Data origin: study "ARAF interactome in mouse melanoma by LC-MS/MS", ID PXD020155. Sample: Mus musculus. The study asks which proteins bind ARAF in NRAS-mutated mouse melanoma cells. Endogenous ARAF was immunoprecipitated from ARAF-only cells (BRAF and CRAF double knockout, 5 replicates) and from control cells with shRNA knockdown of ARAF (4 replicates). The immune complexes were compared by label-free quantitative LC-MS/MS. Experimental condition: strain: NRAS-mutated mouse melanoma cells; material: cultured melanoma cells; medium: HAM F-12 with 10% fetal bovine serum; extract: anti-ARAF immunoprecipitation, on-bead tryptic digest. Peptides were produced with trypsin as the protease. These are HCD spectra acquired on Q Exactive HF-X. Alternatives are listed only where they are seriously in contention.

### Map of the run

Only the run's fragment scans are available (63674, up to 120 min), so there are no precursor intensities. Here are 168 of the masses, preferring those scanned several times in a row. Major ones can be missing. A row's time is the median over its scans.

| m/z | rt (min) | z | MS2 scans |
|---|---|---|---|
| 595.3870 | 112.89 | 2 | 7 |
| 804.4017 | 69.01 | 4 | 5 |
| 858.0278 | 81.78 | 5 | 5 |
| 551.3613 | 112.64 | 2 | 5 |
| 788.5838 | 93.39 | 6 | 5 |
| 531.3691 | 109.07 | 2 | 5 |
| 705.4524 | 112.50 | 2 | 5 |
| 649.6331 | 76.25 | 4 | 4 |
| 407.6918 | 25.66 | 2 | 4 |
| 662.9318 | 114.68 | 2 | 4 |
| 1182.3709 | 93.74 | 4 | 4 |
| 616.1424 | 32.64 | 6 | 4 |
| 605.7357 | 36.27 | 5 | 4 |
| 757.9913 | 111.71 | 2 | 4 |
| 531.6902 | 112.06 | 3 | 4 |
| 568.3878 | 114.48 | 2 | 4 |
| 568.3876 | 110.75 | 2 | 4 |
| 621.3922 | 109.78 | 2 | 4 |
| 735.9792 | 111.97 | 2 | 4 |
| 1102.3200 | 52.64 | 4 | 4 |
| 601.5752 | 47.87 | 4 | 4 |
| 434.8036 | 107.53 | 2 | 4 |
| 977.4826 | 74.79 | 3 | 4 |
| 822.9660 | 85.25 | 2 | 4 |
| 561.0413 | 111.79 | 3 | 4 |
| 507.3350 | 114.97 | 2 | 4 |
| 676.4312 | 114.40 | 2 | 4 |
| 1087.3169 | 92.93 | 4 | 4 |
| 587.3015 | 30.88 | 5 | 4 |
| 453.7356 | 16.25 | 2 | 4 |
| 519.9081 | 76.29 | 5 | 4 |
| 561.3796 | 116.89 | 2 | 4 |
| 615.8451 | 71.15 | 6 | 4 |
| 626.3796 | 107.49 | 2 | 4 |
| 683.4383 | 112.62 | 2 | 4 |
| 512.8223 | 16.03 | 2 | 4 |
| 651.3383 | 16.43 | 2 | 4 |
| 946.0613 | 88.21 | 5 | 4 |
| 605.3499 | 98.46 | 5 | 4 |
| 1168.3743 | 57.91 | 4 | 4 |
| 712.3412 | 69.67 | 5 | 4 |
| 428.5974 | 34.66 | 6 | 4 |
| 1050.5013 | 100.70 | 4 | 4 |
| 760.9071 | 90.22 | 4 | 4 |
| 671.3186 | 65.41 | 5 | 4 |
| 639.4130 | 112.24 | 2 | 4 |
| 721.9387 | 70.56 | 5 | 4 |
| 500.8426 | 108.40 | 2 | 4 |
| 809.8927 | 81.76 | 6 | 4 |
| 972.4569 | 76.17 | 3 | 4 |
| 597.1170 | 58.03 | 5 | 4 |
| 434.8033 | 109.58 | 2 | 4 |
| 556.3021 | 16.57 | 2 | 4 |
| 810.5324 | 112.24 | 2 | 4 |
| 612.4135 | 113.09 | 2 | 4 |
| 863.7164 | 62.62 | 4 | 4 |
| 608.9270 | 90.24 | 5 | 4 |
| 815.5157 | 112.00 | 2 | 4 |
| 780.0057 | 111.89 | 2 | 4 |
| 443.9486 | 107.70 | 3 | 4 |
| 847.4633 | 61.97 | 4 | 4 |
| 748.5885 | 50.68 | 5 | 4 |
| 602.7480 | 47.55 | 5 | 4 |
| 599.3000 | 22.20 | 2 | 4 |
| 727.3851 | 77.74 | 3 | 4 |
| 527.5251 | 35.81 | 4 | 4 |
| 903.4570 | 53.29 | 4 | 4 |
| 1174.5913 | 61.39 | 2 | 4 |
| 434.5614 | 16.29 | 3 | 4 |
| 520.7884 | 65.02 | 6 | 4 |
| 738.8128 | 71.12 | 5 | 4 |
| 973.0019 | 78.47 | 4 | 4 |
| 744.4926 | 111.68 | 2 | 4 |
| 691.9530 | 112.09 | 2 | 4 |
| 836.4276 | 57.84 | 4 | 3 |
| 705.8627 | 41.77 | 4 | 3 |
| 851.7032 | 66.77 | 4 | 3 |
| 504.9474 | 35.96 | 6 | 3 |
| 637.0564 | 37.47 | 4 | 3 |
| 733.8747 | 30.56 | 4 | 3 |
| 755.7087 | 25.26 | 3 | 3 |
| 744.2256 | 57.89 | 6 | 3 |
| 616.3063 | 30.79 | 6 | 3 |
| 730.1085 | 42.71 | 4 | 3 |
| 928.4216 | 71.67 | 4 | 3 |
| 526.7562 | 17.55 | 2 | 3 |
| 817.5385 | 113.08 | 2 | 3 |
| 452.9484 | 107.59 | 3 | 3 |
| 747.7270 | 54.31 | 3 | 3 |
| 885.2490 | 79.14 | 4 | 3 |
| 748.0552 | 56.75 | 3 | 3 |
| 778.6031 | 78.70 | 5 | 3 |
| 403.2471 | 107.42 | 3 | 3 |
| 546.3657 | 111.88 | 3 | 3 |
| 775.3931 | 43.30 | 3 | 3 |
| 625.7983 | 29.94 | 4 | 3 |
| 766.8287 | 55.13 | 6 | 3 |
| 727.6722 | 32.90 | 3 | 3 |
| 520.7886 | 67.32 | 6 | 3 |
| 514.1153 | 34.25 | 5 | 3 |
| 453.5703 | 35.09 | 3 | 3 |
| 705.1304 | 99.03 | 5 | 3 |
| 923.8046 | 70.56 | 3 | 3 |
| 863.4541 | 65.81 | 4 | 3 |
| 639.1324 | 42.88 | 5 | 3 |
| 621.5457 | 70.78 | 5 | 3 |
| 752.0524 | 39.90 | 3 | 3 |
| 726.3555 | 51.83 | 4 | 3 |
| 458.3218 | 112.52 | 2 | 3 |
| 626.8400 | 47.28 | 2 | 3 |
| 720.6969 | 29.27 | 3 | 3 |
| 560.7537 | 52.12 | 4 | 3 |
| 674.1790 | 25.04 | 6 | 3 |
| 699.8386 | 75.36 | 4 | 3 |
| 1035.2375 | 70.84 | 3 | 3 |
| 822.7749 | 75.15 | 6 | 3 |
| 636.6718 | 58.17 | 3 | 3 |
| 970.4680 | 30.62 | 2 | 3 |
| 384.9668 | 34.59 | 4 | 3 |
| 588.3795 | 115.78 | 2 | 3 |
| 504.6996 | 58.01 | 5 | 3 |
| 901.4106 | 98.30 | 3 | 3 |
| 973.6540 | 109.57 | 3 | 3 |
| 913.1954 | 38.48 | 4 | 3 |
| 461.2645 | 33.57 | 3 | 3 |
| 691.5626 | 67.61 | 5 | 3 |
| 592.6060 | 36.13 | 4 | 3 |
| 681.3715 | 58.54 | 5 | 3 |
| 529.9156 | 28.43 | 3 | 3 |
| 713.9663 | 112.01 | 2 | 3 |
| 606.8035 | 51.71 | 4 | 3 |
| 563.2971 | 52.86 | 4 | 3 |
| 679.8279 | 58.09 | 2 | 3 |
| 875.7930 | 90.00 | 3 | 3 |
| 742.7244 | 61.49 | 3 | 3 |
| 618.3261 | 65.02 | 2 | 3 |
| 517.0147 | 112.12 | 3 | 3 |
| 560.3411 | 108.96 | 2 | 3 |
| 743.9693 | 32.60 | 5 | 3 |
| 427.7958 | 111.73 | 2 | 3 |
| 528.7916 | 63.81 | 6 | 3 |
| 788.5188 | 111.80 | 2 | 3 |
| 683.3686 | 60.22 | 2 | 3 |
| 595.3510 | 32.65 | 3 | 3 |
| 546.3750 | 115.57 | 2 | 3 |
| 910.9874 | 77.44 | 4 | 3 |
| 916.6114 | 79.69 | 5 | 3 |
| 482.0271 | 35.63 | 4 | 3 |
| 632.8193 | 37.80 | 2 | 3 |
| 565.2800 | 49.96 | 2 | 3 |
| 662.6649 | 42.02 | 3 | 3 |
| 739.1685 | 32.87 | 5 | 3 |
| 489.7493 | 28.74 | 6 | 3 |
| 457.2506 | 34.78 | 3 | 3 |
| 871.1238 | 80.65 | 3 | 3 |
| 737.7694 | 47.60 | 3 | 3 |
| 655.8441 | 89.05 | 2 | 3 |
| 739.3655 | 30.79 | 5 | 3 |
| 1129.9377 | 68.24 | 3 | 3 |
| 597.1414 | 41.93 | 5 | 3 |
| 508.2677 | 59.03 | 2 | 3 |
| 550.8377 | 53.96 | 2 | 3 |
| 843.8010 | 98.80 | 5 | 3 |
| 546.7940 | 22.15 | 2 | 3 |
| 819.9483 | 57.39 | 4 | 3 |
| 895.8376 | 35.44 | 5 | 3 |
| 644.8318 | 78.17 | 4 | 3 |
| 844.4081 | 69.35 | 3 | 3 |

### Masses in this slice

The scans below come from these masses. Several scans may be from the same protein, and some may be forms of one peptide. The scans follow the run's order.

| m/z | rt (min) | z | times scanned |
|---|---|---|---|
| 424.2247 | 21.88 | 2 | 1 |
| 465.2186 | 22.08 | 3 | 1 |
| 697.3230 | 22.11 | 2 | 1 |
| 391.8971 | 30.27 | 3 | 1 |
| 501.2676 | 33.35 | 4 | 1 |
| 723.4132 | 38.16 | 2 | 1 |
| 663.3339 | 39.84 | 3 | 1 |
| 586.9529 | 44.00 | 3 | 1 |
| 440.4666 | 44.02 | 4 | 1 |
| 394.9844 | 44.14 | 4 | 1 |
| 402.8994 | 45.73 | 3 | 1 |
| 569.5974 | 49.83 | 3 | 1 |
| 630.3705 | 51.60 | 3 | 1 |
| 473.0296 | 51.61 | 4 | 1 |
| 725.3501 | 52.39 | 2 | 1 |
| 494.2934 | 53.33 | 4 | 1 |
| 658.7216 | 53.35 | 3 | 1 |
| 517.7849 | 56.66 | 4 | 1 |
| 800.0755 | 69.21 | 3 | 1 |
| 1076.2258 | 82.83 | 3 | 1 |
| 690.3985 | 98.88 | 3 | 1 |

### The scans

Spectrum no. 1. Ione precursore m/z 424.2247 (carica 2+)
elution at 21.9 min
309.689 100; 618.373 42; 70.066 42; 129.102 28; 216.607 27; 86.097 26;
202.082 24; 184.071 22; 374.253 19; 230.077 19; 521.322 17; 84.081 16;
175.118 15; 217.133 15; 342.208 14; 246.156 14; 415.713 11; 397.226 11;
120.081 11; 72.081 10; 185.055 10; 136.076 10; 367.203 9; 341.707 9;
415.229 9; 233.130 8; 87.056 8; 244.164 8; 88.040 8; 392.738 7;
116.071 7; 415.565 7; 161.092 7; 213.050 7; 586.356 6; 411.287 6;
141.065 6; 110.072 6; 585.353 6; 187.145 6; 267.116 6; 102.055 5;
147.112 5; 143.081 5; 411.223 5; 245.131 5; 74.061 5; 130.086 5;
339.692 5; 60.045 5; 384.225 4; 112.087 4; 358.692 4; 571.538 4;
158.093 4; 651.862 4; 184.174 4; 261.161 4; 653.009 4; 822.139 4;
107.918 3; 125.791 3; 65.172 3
Putative IDs:
  NDPFKAR: 99%
From: Zyxin (Zyx, Q62523)
Labelled peaks: 70.066 (imm. P); 84.081 (imm. K-NH3); 87.056 (a1); 88.040 (imm. D); 112.087 (imm. R-NH3); 120.081 (imm. F); 158.093 (y1-NH3); 175.118 (y1); 202.082 (a2); 213.050 (b2-NH3); 230.077 (b2); 246.156 (y2); 261.161 (y4 2+); 309.689 (y5 2+); 358.692 (y6-NH3 2+); 367.203 (y6 2+); 374.253 (y3); 415.713 (parent-NH3 2+); 521.322 (y4); 618.373 (y5)

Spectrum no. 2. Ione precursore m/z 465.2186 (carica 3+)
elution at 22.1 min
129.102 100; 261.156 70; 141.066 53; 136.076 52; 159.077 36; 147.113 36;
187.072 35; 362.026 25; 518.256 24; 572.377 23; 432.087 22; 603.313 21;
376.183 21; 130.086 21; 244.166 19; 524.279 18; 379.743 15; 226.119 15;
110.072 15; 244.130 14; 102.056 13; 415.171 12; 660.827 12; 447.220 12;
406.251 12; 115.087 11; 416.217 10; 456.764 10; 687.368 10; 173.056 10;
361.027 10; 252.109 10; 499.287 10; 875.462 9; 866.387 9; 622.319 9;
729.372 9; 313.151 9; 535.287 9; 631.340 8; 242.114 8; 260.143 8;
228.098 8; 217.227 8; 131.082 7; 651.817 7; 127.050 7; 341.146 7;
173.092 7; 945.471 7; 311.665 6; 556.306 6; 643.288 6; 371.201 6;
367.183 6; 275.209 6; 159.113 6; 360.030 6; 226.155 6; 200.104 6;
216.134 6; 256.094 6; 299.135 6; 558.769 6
Putative IDs:
  YNHIDESEMKK: 99%
From: Heat shock protein 105 kDa (Hsph1, Q61699)
Labelled peaks: 102.056 (imm. E); 110.072 (imm. H); 129.102 (y1-H2O); 130.086 (y1-NH3); 136.076 (imm. Y); 147.113 (y1); 275.209 (y2); 311.665 (y5 2+); 367.183 (y6-H2O 2+); 376.183 (y6 2+); 406.251 (y3); 415.171 (b3); 518.256 (y4-NH3); 535.287 (y4); 558.769 (y9 2+); 622.319 (y5); 643.288 (b5); 866.387 (y7)

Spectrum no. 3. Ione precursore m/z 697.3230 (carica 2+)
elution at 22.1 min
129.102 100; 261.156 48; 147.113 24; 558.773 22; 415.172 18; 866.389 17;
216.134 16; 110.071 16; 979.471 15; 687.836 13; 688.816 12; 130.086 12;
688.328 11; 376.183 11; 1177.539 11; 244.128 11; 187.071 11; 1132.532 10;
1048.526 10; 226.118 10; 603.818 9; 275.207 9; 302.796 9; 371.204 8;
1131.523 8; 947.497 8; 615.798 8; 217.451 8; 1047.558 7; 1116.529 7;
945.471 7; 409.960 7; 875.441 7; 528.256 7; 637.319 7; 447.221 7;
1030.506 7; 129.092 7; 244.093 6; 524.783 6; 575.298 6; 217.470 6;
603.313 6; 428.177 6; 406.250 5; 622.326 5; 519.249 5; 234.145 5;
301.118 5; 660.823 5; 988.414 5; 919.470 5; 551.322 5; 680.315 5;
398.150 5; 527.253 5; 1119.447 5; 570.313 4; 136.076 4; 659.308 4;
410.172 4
Same neutral mass as scan 2, at another charge and at about the same time. Shared peaks include scan 2's b3, y1, y2, y3, y5, y6 2+, y7 and y9 2+.
Putative IDs:
  YNHIDESEMKK: 99%
From: Heat shock protein 105 kDa (Hsph1, Q61699)
Labelled peaks: 110.071 (imm. H); 129.102 (y1-H2O); 130.086 (y1-NH3); 136.076 (imm. Y); 147.113 (y1); 275.207 (y2); 376.183 (y6 2+); 398.150 (b3-NH3); 406.250 (y3); 415.172 (b3); 528.256 (b4); 558.773 (y9 2+); 615.798 (y10 2+); 622.326 (y5); 688.328 (parent-H2O 2+); 688.816 (parent-NH3 2+); 866.389 (y7); 979.471 (y8); 988.414 (b8); 1116.529 (y9); 1119.447 (b9)

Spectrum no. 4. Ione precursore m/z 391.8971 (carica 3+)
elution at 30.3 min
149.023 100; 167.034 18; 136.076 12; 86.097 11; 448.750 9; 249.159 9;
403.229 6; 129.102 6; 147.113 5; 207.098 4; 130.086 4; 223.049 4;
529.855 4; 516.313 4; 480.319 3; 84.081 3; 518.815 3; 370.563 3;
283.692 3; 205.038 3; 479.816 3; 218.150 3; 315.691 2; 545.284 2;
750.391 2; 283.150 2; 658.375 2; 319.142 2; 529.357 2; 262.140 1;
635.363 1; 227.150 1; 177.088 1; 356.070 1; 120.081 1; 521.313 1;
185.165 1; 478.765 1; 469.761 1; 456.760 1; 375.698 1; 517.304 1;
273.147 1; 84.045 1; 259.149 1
Putative IDs:
  M(ox)LRQILGQAK: 99%
From: Cytochrome c oxidase subunit NDUFA4 (Ndufa4, Q62425)
Labelled peaks: 84.045 (imm. Q-NH3); 84.081 (imm. K-NH3); 86.097 (imm. L/I); 129.102 (y1-H2O); 130.086 (y1-NH3); 147.113 (y1); 218.150 (y2); 273.147 (b4 2+); 370.563 (parent-CH4SO 3+); 403.229 (y4); 469.761 (b8-H2O 2+); 478.765 (b8 2+); 516.313 (y5); 545.284 (b4); 658.375 (b5)

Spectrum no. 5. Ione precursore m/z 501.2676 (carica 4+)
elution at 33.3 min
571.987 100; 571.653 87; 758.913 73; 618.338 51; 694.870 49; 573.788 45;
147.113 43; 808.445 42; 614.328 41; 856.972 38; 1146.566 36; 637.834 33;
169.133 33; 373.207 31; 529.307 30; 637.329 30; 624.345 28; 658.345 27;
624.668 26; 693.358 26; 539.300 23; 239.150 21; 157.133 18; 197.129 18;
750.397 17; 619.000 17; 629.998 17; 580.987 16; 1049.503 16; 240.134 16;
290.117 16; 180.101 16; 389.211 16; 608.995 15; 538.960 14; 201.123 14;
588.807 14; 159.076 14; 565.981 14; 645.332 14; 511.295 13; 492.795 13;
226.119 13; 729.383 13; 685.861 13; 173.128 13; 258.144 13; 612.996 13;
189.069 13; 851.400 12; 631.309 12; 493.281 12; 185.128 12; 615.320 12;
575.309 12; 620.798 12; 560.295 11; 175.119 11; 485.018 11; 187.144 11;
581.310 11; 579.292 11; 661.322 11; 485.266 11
Putative IDs:
  MGTPVKVRFQEAEERPK: 99%
From: Heat shock protein 105 kDa (Hsph1, Q61699)
Labelled peaks: 147.113 (y1); 159.076 (internal GT); 169.133 (internal PV-CO); 189.069 (b2); 197.129 (internal PV); 290.117 (b3); 511.295 (y4-H2O); 529.307 (y4); 539.300 (y13 3+); 571.653 (y14 3+); 571.987 (y14 3+ M+1); 614.328 (b6); 624.345 (y16 3+); 637.329 (b11 2+); 637.834 (b11 2+ M+1); 645.332 (y10 2+); 658.345 (y5); 685.861 (y11-H2O 2+); 694.870 (y11 2+); 729.383 (y6); 750.397 (y12-NH3 2+); 758.913 (y12 2+); 808.445 (y13 2+); 856.972 (y14 2+)

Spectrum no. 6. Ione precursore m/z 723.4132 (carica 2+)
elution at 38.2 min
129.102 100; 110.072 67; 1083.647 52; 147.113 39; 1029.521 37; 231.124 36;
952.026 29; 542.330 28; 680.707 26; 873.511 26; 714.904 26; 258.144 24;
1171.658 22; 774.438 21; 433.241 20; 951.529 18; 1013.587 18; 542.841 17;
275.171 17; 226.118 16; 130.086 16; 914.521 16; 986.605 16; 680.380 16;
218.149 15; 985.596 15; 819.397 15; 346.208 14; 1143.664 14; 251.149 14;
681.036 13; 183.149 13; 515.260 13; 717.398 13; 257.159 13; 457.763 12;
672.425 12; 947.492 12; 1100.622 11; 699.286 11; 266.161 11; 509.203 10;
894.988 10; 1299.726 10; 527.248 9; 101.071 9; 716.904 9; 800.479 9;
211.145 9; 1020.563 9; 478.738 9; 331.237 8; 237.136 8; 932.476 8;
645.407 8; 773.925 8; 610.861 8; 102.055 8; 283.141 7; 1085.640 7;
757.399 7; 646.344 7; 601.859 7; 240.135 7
Putative IDs:
  IGRFVVQNVSAQK: 99%
From: Heat shock protein 105 kDa (Hsph1, Q61699)
Labelled peaks: 101.071 (imm. Q); 129.102 (y1-H2O); 130.086 (y1-NH3); 147.113 (y1); 257.159 (y2-H2O); 258.144 (y2-NH3); 275.171 (y2); 346.208 (y3); 433.241 (y4); 457.763 (b8 2+); 672.425 (b6); 714.904 (parent-NH3 2+); 800.479 (b7); 914.521 (b8); 985.596 (a9); 1013.587 (b9); 1100.622 (b10); 1143.664 (a11); 1171.658 (b11); 1299.726 (b12)
Likely co-fragmented peptide: KHLEINPDHPIVETLRQK (3+, m/z 723.07): 266.161 (b2); 645.407 (y5); 873.511 (y7); 947.492 (b8); 986.605 (y8); 1083.647 (y9)

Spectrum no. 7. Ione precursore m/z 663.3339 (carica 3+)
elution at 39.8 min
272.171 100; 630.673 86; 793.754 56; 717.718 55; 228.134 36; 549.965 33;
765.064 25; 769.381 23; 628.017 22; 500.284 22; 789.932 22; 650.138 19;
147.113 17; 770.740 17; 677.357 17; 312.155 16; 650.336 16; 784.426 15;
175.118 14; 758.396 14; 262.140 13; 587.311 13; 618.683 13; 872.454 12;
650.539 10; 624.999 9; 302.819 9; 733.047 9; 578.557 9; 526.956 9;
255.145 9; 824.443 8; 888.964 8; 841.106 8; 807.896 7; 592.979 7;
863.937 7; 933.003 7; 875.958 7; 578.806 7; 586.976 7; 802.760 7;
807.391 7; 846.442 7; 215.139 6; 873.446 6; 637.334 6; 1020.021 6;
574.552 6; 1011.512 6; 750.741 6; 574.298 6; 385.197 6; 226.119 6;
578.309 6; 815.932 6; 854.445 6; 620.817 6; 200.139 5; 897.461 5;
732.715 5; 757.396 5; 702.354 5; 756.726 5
Putative IDs:
  IES(ph)PKLERTPNGPNIDK: 98%
From: Heat shock protein 105 kDa (Hsph1, Q61699)
Labelled peaks: 147.113 (y1); 215.139 (a2); 262.140 (y2); 312.155 (b3-H3PO4); 500.284 (internal LERT); 526.956 (y14 3+); 620.817 (y11 2+); 630.673 (parent-H3PO4 3+); 677.357 (y12 2+); 757.396 (y7); 758.396 (b14-H3PO4 2+); 789.932 (y14 2+); 807.391 (b14 2+); 807.896 (b14 2+ M+1); 824.443 (y15-H3PO4 2+); 854.445 (y8); 863.937 (b15 2+); 872.454 (b16-H3PO4 2+); 873.446 (y15 2+); 888.964 (y16-H3PO4 2+)

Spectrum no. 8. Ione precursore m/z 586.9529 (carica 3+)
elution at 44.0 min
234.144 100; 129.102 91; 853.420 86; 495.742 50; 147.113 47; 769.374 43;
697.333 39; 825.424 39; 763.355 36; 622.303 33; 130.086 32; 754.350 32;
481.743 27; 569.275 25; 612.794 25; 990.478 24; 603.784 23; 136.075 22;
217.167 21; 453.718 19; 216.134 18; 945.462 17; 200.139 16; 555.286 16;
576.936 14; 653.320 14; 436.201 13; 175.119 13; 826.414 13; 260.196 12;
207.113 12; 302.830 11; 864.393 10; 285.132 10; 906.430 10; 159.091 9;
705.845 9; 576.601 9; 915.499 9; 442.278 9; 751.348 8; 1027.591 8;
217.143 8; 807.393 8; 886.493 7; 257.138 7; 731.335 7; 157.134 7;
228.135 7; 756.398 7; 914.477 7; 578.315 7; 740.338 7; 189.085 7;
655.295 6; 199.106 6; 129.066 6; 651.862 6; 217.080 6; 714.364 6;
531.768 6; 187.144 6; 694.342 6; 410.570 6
Putative IDs:
  VYRYDGVHFSVSDSK: 99%
From: Histone-lysine N-methyltransferase SETD1A (Setd1a, E9PYH6)
Labelled peaks: 129.102 (y1-H2O); 130.086 (y1-NH3); 136.075 (imm. Y); 147.113 (y1); 216.134 (y2-H2O); 234.144 (y2); 257.138 (internal HF-CO); 285.132 (internal HF); 436.201 (y4); 453.718 (y8 2+); 495.742 (b8 2+); 531.768 (y10 2+); 569.275 (b9 2+); 603.784 (b10-H2O 2+); 612.794 (b10 2+); 622.303 (y6); 653.320 (b11-H2O 2+); 697.333 (b5); 705.845 (b12 2+); 740.338 (y13-NH3 2+); 754.350 (b6); 763.355 (b13 2+); 769.374 (y7); 825.424 (a7); 853.420 (b7); 906.430 (y8); 990.478 (b8)

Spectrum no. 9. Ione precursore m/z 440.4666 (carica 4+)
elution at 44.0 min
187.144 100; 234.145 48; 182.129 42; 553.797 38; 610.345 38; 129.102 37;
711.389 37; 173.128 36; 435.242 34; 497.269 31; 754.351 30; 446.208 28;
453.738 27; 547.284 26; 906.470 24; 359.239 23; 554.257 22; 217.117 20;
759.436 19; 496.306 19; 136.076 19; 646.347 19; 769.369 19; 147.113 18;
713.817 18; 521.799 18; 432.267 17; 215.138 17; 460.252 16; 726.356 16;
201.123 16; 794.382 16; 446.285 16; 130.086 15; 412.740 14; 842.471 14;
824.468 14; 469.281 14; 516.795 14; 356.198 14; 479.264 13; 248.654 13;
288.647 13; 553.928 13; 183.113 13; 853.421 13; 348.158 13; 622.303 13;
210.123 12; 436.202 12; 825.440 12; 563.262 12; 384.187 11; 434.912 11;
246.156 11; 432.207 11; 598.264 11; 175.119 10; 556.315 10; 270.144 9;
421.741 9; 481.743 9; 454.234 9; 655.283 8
The same neutral mass as scan 8, in a different charge state and at about the same time. Recurring here: that scan's b6, b7, y1, y2, y4, y6 and y7.
Putative IDs:
  VYRYDGVHFSVSDSK: 99%
From: Histone-lysine N-methyltransferase SETD1A (Setd1a, E9PYH6)
Labelled peaks: 129.102 (y1-H2O); 130.086 (y1-NH3); 136.076 (imm. Y); 147.113 (y1); 210.123 (b3 2+); 217.117 (y2-NH3); 234.145 (y2); 436.202 (y4); 553.928 (y14 3+); 554.257 (y14 3+ M+1); 622.303 (y6); 726.356 (a6); 754.351 (b6); 769.369 (y7); 853.421 (b7)
Likely co-fragmented peptide: TLTVM(ox)LVDERK (3+, m/z 440.91): 215.138 (b2); 547.284 (y4); 646.347 (y5); 759.436 (y6); 906.470 (y7)

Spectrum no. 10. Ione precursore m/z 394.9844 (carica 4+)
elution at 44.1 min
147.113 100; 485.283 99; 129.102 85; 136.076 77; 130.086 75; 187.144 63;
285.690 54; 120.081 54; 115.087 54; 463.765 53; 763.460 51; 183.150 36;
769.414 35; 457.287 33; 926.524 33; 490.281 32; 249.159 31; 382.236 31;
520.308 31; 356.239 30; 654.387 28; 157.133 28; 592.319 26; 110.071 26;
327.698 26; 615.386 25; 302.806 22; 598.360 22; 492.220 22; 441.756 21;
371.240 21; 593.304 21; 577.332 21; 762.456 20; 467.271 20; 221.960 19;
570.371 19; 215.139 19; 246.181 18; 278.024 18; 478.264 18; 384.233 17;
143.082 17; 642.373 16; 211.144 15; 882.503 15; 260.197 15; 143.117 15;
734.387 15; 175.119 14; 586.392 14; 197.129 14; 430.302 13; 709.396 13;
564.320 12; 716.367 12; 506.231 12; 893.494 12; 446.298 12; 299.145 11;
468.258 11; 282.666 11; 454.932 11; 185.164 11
Putative IDs:
  TIRNLPLDHASLVK: 99%
From: Histone-lysine N-methyltransferase SETD1A (Setd1a, E9PYH6)
Labelled peaks: 110.071 (imm. H); 129.102 (y1-H2O); 130.086 (y1-NH3); 147.113 (y1); 187.144 (a2); 197.129 (b2-H2O); 215.139 (b2); 246.181 (y2); 327.698 (y6 2+); 371.240 (b3); 384.233 (internal IRN); 441.756 (y8 2+); 446.298 (y4); 454.932 (y12 3+); 457.287 (a4); 467.271 (b4-H2O); 468.258 (b4-NH3); 485.283 (b4); 490.281 (y9 2+); 570.371 (a5); 598.360 (b5); 654.387 (y6); 769.414 (y7); 882.503 (y8)

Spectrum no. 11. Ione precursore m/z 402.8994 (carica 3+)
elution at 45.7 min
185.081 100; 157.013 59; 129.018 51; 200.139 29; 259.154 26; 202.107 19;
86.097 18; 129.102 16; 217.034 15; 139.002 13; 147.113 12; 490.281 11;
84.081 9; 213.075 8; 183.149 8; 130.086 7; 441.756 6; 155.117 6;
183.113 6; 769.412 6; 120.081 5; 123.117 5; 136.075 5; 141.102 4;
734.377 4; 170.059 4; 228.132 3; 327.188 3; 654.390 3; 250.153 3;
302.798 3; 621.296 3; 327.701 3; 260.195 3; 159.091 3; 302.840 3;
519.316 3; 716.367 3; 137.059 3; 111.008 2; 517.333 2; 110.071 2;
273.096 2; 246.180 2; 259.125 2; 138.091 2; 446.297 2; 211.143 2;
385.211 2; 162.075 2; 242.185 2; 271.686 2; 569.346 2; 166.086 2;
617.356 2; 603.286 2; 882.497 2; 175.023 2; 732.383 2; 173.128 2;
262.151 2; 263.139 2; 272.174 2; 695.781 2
Against scan 10, the neutral mass is about 370.23 Da lighter. Recurring here: that scan's y2, y4, y6, y6 2+, y7, y8, y8 2+ and y9 2+. Moved by the same mass: that scan's b5 to 228.132 (b2 here).
Putative IDs:
  NLPLDHASLVK: 99%
From: Histone-lysine N-methyltransferase SETD1A (Setd1a, E9PYH6)
Labelled peaks: 84.081 (imm. K-NH3); 86.097 (imm. L/I); 110.071 (imm. H); 129.102 (y1-H2O); 130.086 (y1-NH3); 147.113 (y1); 200.139 (a2); 228.132 (b2); 246.180 (y2); 327.188 (y9 3+); 327.701 (y6 2+); 385.211 (y7 2+); 441.756 (y8 2+); 446.297 (y4); 490.281 (y9 2+); 517.333 (y5); 621.296 (internal PLDHAS); 654.390 (y6); 769.412 (y7); 882.497 (y8)

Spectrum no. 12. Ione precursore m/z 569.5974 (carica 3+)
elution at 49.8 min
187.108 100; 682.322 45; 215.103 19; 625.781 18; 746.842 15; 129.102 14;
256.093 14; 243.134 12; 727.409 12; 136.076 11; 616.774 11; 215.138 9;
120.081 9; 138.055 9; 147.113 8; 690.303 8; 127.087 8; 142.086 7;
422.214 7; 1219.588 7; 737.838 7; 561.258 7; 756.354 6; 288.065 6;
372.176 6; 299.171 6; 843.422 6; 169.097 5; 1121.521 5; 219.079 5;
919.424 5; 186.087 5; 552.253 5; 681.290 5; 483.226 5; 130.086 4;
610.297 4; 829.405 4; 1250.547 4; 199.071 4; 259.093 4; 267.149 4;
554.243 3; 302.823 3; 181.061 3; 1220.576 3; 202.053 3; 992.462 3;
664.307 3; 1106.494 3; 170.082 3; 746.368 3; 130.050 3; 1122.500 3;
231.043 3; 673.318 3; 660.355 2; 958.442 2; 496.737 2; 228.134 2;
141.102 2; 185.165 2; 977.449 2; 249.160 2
Putative IDs:
  DVIEEYFKC(gsh)KK: 80%
  anything else: 20%
From: Small ribosomal subunit protein eS12 (Rps12, P63323), if the peptide is right
Labelled peaks: 120.081 (imm. F); 129.102 (y1-H2O); 130.086 (y1-NH3); 136.076 (imm. Y); 147.113 (y1); 187.108 (a2); 215.103 (b2); 215.138 (internal IE-CO); 243.134 (internal IE); 259.093 (internal EE); 372.176 (internal IEE); 561.258 (y6 2+); 616.774 (y7-H2O 2+); 625.781 (y7 2+); 681.290 (y8-H2O 2+); 690.303 (y8 2+); 737.838 (y9-H2O 2+); 746.842 (y9 2+); 958.442 (y5); 1121.521 (y6); 1250.547 (y7)

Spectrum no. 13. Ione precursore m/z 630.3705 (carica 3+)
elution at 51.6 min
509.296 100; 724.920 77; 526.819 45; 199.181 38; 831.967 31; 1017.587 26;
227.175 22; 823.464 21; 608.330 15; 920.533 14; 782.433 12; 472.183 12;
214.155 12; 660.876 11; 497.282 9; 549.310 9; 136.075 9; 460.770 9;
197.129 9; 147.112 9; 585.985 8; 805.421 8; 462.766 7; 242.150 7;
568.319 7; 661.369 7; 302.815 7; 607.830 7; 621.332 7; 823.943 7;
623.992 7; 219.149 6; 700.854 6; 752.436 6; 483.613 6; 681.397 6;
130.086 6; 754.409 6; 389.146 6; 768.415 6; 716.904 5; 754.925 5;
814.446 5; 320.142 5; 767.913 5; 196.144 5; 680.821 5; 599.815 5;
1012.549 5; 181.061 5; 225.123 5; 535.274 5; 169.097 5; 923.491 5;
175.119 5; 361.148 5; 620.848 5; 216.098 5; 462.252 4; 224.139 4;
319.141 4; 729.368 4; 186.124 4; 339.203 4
Putative IDs:
  LIVDPALDPALRRPSQK: 90%
From: Histone-lysine N-methyltransferase SETD1A (Setd1a, E9PYH6)
Labelled peaks: 130.086 (y1-NH3); 147.112 (y1); 199.181 (a2); 227.175 (b2); 526.819 (y9 2+); 724.920 (y13 2+); 782.433 (y14 2+); 831.967 (y15 2+)

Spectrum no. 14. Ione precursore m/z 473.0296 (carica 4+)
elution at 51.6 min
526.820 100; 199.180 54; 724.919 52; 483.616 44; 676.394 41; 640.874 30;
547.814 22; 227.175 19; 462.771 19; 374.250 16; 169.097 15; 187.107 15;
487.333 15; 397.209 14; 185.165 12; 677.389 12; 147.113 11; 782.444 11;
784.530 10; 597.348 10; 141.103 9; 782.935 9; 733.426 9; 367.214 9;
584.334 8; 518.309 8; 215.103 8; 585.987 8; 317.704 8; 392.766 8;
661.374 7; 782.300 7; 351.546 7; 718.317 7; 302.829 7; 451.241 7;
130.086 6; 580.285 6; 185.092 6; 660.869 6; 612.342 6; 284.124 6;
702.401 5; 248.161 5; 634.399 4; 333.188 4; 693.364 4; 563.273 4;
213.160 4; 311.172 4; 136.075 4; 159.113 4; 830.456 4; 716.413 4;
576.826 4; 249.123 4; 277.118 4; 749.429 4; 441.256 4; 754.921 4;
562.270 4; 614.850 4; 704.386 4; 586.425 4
Same neutral mass as scan 13, in a different charge state and at about the same time. The peaks in common include scan 13's b2, y1, y9 2+ and y13 2+.
Putative IDs:
  LIVDPALDPALRRPSQK: 99%
From: Histone-lysine N-methyltransferase SETD1A (Setd1a, E9PYH6)
Labelled peaks: 130.086 (y1-NH3); 141.103 (internal PA-CO); 147.113 (y1); 169.097 (internal PA); 185.092 (internal PS); 185.165 (internal IV-CO); 187.107 (internal VD-CO); 199.180 (a2); 213.160 (internal IV); 215.103 (internal VD); 227.175 (b2); 284.124 (internal DPA); 351.546 (y9 3+); 397.209 (internal DPAL); 483.616 (y13 3+); 518.309 (y9-NH3 2+); 526.820 (y9 2+); 584.334 (y10 2+); 597.348 (y5-H2O); 640.874 (y11 2+); 676.394 (y12 2+); 716.413 (y13-NH3 2+); 724.919 (y13 2+)

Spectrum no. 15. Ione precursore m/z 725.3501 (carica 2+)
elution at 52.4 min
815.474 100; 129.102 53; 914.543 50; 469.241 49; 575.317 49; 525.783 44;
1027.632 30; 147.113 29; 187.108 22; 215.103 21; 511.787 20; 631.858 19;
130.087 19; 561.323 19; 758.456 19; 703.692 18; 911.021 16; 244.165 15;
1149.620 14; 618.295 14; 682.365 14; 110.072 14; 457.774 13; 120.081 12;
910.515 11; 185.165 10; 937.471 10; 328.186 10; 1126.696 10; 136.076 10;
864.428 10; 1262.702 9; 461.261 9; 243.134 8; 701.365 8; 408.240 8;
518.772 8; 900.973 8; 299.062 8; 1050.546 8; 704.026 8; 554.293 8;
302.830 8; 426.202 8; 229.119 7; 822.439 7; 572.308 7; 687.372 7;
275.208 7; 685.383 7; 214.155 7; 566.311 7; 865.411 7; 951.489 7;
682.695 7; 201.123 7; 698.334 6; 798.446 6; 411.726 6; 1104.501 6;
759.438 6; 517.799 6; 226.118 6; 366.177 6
Putative IDs:
  DVIEEYFKC(triox)KK: 90%
From: Small ribosomal subunit protein eS12 (Rps12, P63323)
Labelled peaks: 120.081 (imm. F); 129.102 (y1-H2O); 130.087 (y1-NH3); 136.076 (imm. Y); 147.113 (y1); 187.108 (a2); 215.103 (b2); 275.208 (y2); 328.186 (b3); 426.202 (y3); 554.293 (y4); 701.365 (y5); 864.428 (y6); 1104.501 (y8-H2O)

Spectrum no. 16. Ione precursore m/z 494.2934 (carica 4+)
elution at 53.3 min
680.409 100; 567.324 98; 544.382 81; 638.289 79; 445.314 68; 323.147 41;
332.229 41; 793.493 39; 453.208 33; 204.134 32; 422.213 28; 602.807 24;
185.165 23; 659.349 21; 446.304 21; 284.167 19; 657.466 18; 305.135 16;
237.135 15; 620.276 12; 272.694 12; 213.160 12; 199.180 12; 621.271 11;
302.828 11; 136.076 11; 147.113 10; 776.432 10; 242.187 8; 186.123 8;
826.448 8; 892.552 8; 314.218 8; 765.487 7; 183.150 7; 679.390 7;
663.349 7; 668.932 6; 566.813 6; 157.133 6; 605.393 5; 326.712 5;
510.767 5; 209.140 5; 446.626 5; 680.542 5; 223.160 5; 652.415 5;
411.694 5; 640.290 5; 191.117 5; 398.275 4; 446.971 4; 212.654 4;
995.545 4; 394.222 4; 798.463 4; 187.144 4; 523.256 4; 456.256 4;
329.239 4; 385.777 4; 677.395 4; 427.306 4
Putative IDs:
  NAHVTDPRVVDLLVIKGK: 99%
From: NADH dehydrogenase [ubiquinone] 1 alpha subcomplex subunit 6 (Ndufa6, Q9CQZ5)
Labelled peaks: 147.113 (y1); 185.165 (internal LV-CO); 186.123 (y2-H2O); 204.134 (y2); 209.140 (internal HV-CO); 213.160 (internal LV); 223.160 (y4 2+); 237.135 (internal HV); 242.187 (internal IK); 272.694 (y5 2+); 305.135 (b3-H2O); 314.218 (y3-H2O); 323.147 (b3); 329.239 (y6 2+); 332.229 (y3); 385.777 (y7 2+); 394.222 (a4); 398.275 (internal VIKG); 422.213 (b4); 445.314 (y4); 453.208 (internal HVTD); 544.382 (y5); 567.324 (internal PRVVD); 602.807 (b11 2+); 620.276 (b6-H2O); 638.289 (b6); 657.466 (y6); 659.349 (b12 2+); 668.932 (y12 2+); 680.409 (internal PRVVDL)

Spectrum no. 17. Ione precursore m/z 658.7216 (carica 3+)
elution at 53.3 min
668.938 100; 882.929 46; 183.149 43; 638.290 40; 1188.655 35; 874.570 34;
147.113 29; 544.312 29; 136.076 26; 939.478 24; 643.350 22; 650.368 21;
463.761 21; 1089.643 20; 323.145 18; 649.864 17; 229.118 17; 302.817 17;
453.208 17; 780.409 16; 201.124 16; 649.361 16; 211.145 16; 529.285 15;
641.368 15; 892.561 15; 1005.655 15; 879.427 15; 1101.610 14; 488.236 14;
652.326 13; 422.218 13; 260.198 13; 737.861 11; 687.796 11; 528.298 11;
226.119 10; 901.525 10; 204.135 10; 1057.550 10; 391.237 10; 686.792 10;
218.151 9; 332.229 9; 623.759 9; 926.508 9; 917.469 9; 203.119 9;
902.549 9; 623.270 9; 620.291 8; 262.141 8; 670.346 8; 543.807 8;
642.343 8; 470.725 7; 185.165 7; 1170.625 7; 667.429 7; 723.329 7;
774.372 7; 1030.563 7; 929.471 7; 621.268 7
Same neutral mass as scan 16, in a different charge state and at about the same time. Shared peaks include scan 16's b3, b4, b6, y1, y2, y3 and y12 2+.
Putative IDs:
  NAHVTDPRVVDLLVIKGK: 90%
From: NADH dehydrogenase [ubiquinone] 1 alpha subcomplex subunit 6 (Ndufa6, Q9CQZ5)
Labelled peaks: 147.113 (y1); 204.135 (y2); 323.145 (b3); 332.229 (y3); 422.218 (b4); 453.208 (internal HVTD); 621.268 (b6-NH3); 638.290 (b6); 668.938 (y12 2+)

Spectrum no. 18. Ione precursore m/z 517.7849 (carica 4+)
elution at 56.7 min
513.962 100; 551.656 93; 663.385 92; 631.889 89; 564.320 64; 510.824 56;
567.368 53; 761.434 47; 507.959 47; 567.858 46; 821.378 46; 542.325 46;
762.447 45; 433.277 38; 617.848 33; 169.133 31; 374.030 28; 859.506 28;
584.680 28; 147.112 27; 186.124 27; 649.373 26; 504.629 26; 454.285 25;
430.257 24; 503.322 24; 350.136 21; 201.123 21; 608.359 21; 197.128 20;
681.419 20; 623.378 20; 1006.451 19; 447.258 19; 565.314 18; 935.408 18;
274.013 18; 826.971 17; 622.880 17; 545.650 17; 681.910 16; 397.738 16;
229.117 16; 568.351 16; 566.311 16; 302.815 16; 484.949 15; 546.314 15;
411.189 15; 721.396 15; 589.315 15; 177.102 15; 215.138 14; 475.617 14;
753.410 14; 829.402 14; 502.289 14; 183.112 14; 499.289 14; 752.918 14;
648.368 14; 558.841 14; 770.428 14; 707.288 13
Putative IDs:
  YGEVEEVEILLHPRTRK: 99%
From: Histone-lysine N-methyltransferase SETD1A (Setd1a, E9PYH6)
Labelled peaks: 147.112 (y1); 350.136 (b3); 397.738 (y6 2+); 454.285 (y7 2+); 510.824 (y8 2+); 567.368 (y9 2+); 589.315 (b15 3+); 622.880 (y10-H2O 2+); 623.378 (y10-NH3 2+); 631.889 (y10 2+); 681.419 (y11 2+); 707.288 (b6); 935.408 (b8)

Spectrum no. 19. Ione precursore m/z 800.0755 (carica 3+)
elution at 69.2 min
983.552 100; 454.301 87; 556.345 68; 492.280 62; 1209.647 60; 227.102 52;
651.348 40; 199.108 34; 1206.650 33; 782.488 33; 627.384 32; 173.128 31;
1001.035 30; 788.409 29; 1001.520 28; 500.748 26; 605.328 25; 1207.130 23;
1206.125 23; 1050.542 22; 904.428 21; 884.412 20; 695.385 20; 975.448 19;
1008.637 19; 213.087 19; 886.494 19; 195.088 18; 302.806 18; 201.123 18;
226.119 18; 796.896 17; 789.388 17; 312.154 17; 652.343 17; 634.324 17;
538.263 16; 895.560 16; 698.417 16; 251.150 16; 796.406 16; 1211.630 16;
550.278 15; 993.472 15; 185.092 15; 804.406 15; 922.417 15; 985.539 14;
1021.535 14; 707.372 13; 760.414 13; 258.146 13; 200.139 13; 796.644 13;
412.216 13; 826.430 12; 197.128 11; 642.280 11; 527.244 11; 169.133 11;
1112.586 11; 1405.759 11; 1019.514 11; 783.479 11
Putative IDs:
  TVSFSAAEEAPVPEPSTAAPLQAK: 90%
From: Histone-lysine N-methyltransferase SETD1A (Setd1a, E9PYH6)
Labelled peaks: 173.128 (a2); 200.139 (y2-H2O); 201.123 (b2); 492.280 (y10 2+); 556.345 (y5); 605.328 (y12 2+); 627.384 (y6); 698.417 (y7); 886.494 (y9); 922.417 (b9); 975.448 (b10-H2O); 983.552 (y10); 1112.586 (y11); 1209.647 (y12); 1405.759 (y14)

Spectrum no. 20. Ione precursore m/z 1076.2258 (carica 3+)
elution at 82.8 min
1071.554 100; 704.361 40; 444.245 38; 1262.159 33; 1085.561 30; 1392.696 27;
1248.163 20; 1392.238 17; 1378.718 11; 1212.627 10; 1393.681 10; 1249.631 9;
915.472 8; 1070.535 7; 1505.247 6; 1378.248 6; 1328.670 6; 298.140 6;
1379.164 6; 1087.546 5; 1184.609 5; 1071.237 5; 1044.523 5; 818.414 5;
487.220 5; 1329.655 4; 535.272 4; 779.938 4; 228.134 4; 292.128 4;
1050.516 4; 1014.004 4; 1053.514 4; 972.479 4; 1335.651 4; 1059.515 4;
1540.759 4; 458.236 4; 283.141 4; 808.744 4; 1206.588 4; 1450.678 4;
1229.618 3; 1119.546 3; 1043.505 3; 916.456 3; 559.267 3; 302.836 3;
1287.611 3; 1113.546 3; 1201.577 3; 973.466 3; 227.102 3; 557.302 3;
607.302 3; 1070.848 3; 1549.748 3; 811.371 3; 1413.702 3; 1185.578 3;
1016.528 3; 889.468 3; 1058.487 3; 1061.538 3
Putative IDs:
  VLTFLRRGPFELEAFYSDPQGVPYPEAK: 90%
From: Heat shock protein 105 kDa (Hsph1, Q61699)
Labelled peaks: 227.102 (internal PE); 283.141 (internal PQG); 298.140 (internal PEA); 444.245 (y4); 487.220 (internal PYPE); 607.302 (y5); 704.361 (y6); 779.938 (b13 2+); 1070.535 (parent-NH3 3+); 1071.554 (b18 2+); 1085.561 (y10); 1212.627 (b21 2+); 1262.159 (b22 2+); 1287.611 (y12); 1392.238 (b24 2+); 1450.678 (y13); 1505.247 (b26 2+); 1540.759 (b27 2+)

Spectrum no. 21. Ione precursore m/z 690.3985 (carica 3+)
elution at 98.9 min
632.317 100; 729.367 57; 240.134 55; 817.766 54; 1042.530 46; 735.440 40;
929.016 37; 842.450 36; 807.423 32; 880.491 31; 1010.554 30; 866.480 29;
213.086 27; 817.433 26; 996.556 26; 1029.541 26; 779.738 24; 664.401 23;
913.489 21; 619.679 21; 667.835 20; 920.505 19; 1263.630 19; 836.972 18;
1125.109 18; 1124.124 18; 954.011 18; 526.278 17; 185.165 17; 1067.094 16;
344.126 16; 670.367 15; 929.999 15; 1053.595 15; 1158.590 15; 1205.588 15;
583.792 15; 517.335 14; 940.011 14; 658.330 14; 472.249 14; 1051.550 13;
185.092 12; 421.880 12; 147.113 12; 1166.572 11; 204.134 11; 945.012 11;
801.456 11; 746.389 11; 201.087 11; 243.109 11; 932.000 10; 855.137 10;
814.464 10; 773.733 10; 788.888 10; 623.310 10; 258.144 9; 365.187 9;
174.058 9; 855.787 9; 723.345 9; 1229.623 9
Putative IDs:
  VLPSAGTVGRVLATLVQEMK: 90%
From: Histone-lysine N-methyltransferase SETD1A (Setd1a, E9PYH6)
Labelled peaks: 147.113 (y1); 185.165 (a2); 619.679 (y18 3+); 801.456 (y15 2+); 836.972 (y16 2+); 880.491 (y17 2+); 920.505 (y18-NH3 2+); 929.016 (y18 2+)
Likely co-fragmented peptide: RTVDWALAEYMAFGSLLK (3+, m/z 691.03): 472.249 (b4); 517.335 (y5); 658.330 (b5); 664.401 (y6); 729.367 (b6); 735.440 (y7); 842.450 (b7); 866.480 (y8); 913.489 (b8); 1029.541 (y9); 1042.530 (b9); 1158.590 (y10); 1205.588 (b10); 1229.623 (y11)

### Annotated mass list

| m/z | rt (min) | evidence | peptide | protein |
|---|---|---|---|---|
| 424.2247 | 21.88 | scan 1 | NDPFKAR | Zyx |
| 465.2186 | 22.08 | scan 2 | YNHIDESEMKK | Hsph1 |
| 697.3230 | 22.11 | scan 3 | YNHIDESEMKK | Hsph1 |
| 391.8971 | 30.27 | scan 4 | M(ox)LRQILGQAK | Ndufa4 |
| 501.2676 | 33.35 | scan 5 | MGTPVKVRFQEAEERPK | Hsph1 |
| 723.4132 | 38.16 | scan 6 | IGRFVVQNVSAQK | Hsph1 |
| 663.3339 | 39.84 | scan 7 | IES(ph)PKLERTPNGPNIDK | Hsph1 |
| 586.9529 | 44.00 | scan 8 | VYRYDGVHFSVSDSK | Setd1a |
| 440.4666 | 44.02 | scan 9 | VYRYDGVHFSVSDSK | Setd1a |
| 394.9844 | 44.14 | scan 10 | TIRNLPLDHASLVK | Setd1a |
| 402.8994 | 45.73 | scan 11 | NLPLDHASLVK | Setd1a |
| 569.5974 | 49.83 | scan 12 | DVIEEYFKC(gsh)KK (uncertain) | Rps12, if the peptide is right |
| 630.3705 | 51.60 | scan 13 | LIVDPALDPALRRPSQK | Setd1a |
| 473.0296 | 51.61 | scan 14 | LIVDPALDPALRRPSQK | Setd1a |
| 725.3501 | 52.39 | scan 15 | DVIEEYFKC(triox)KK | Rps12 |
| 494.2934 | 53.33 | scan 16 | NAHVTDPRVVDLLVIKGK | Ndufa6 |
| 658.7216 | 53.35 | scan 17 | NAHVTDPRVVDLLVIKGK | Ndufa6 |
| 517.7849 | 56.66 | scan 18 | YGEVEEVEILLHPRTRK | Setd1a |
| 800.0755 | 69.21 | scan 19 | TVSFSAAEEAPVPEPSTAAPLQAK | Setd1a |
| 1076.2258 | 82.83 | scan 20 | VLTFLRRGPFELEAFYSDPQGVPYPEAK | Hsph1 |
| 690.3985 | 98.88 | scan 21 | VLPSAGTVGRVLATLVQEMK | Setd1a |

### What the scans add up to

- Scans 2, 3, 5, 6, 7 and 20: 5 peptides of Heat shock protein 105 kDa (Hsph1, Q61699). These scans cover residues 431-471, 699-715, 741-751 and 808-824 of its 858 residues.
- Scans 8, 9, 10, 11, 13, 14, 18, 19 and 21: 7 peptides of Histone-lysine N-methyltransferase SETD1A (Setd1a, E9PYH6). These scans cover residues 22-53, 117-133, 799-818, 1174-1197 and 1213-1226 of its 1716 residues.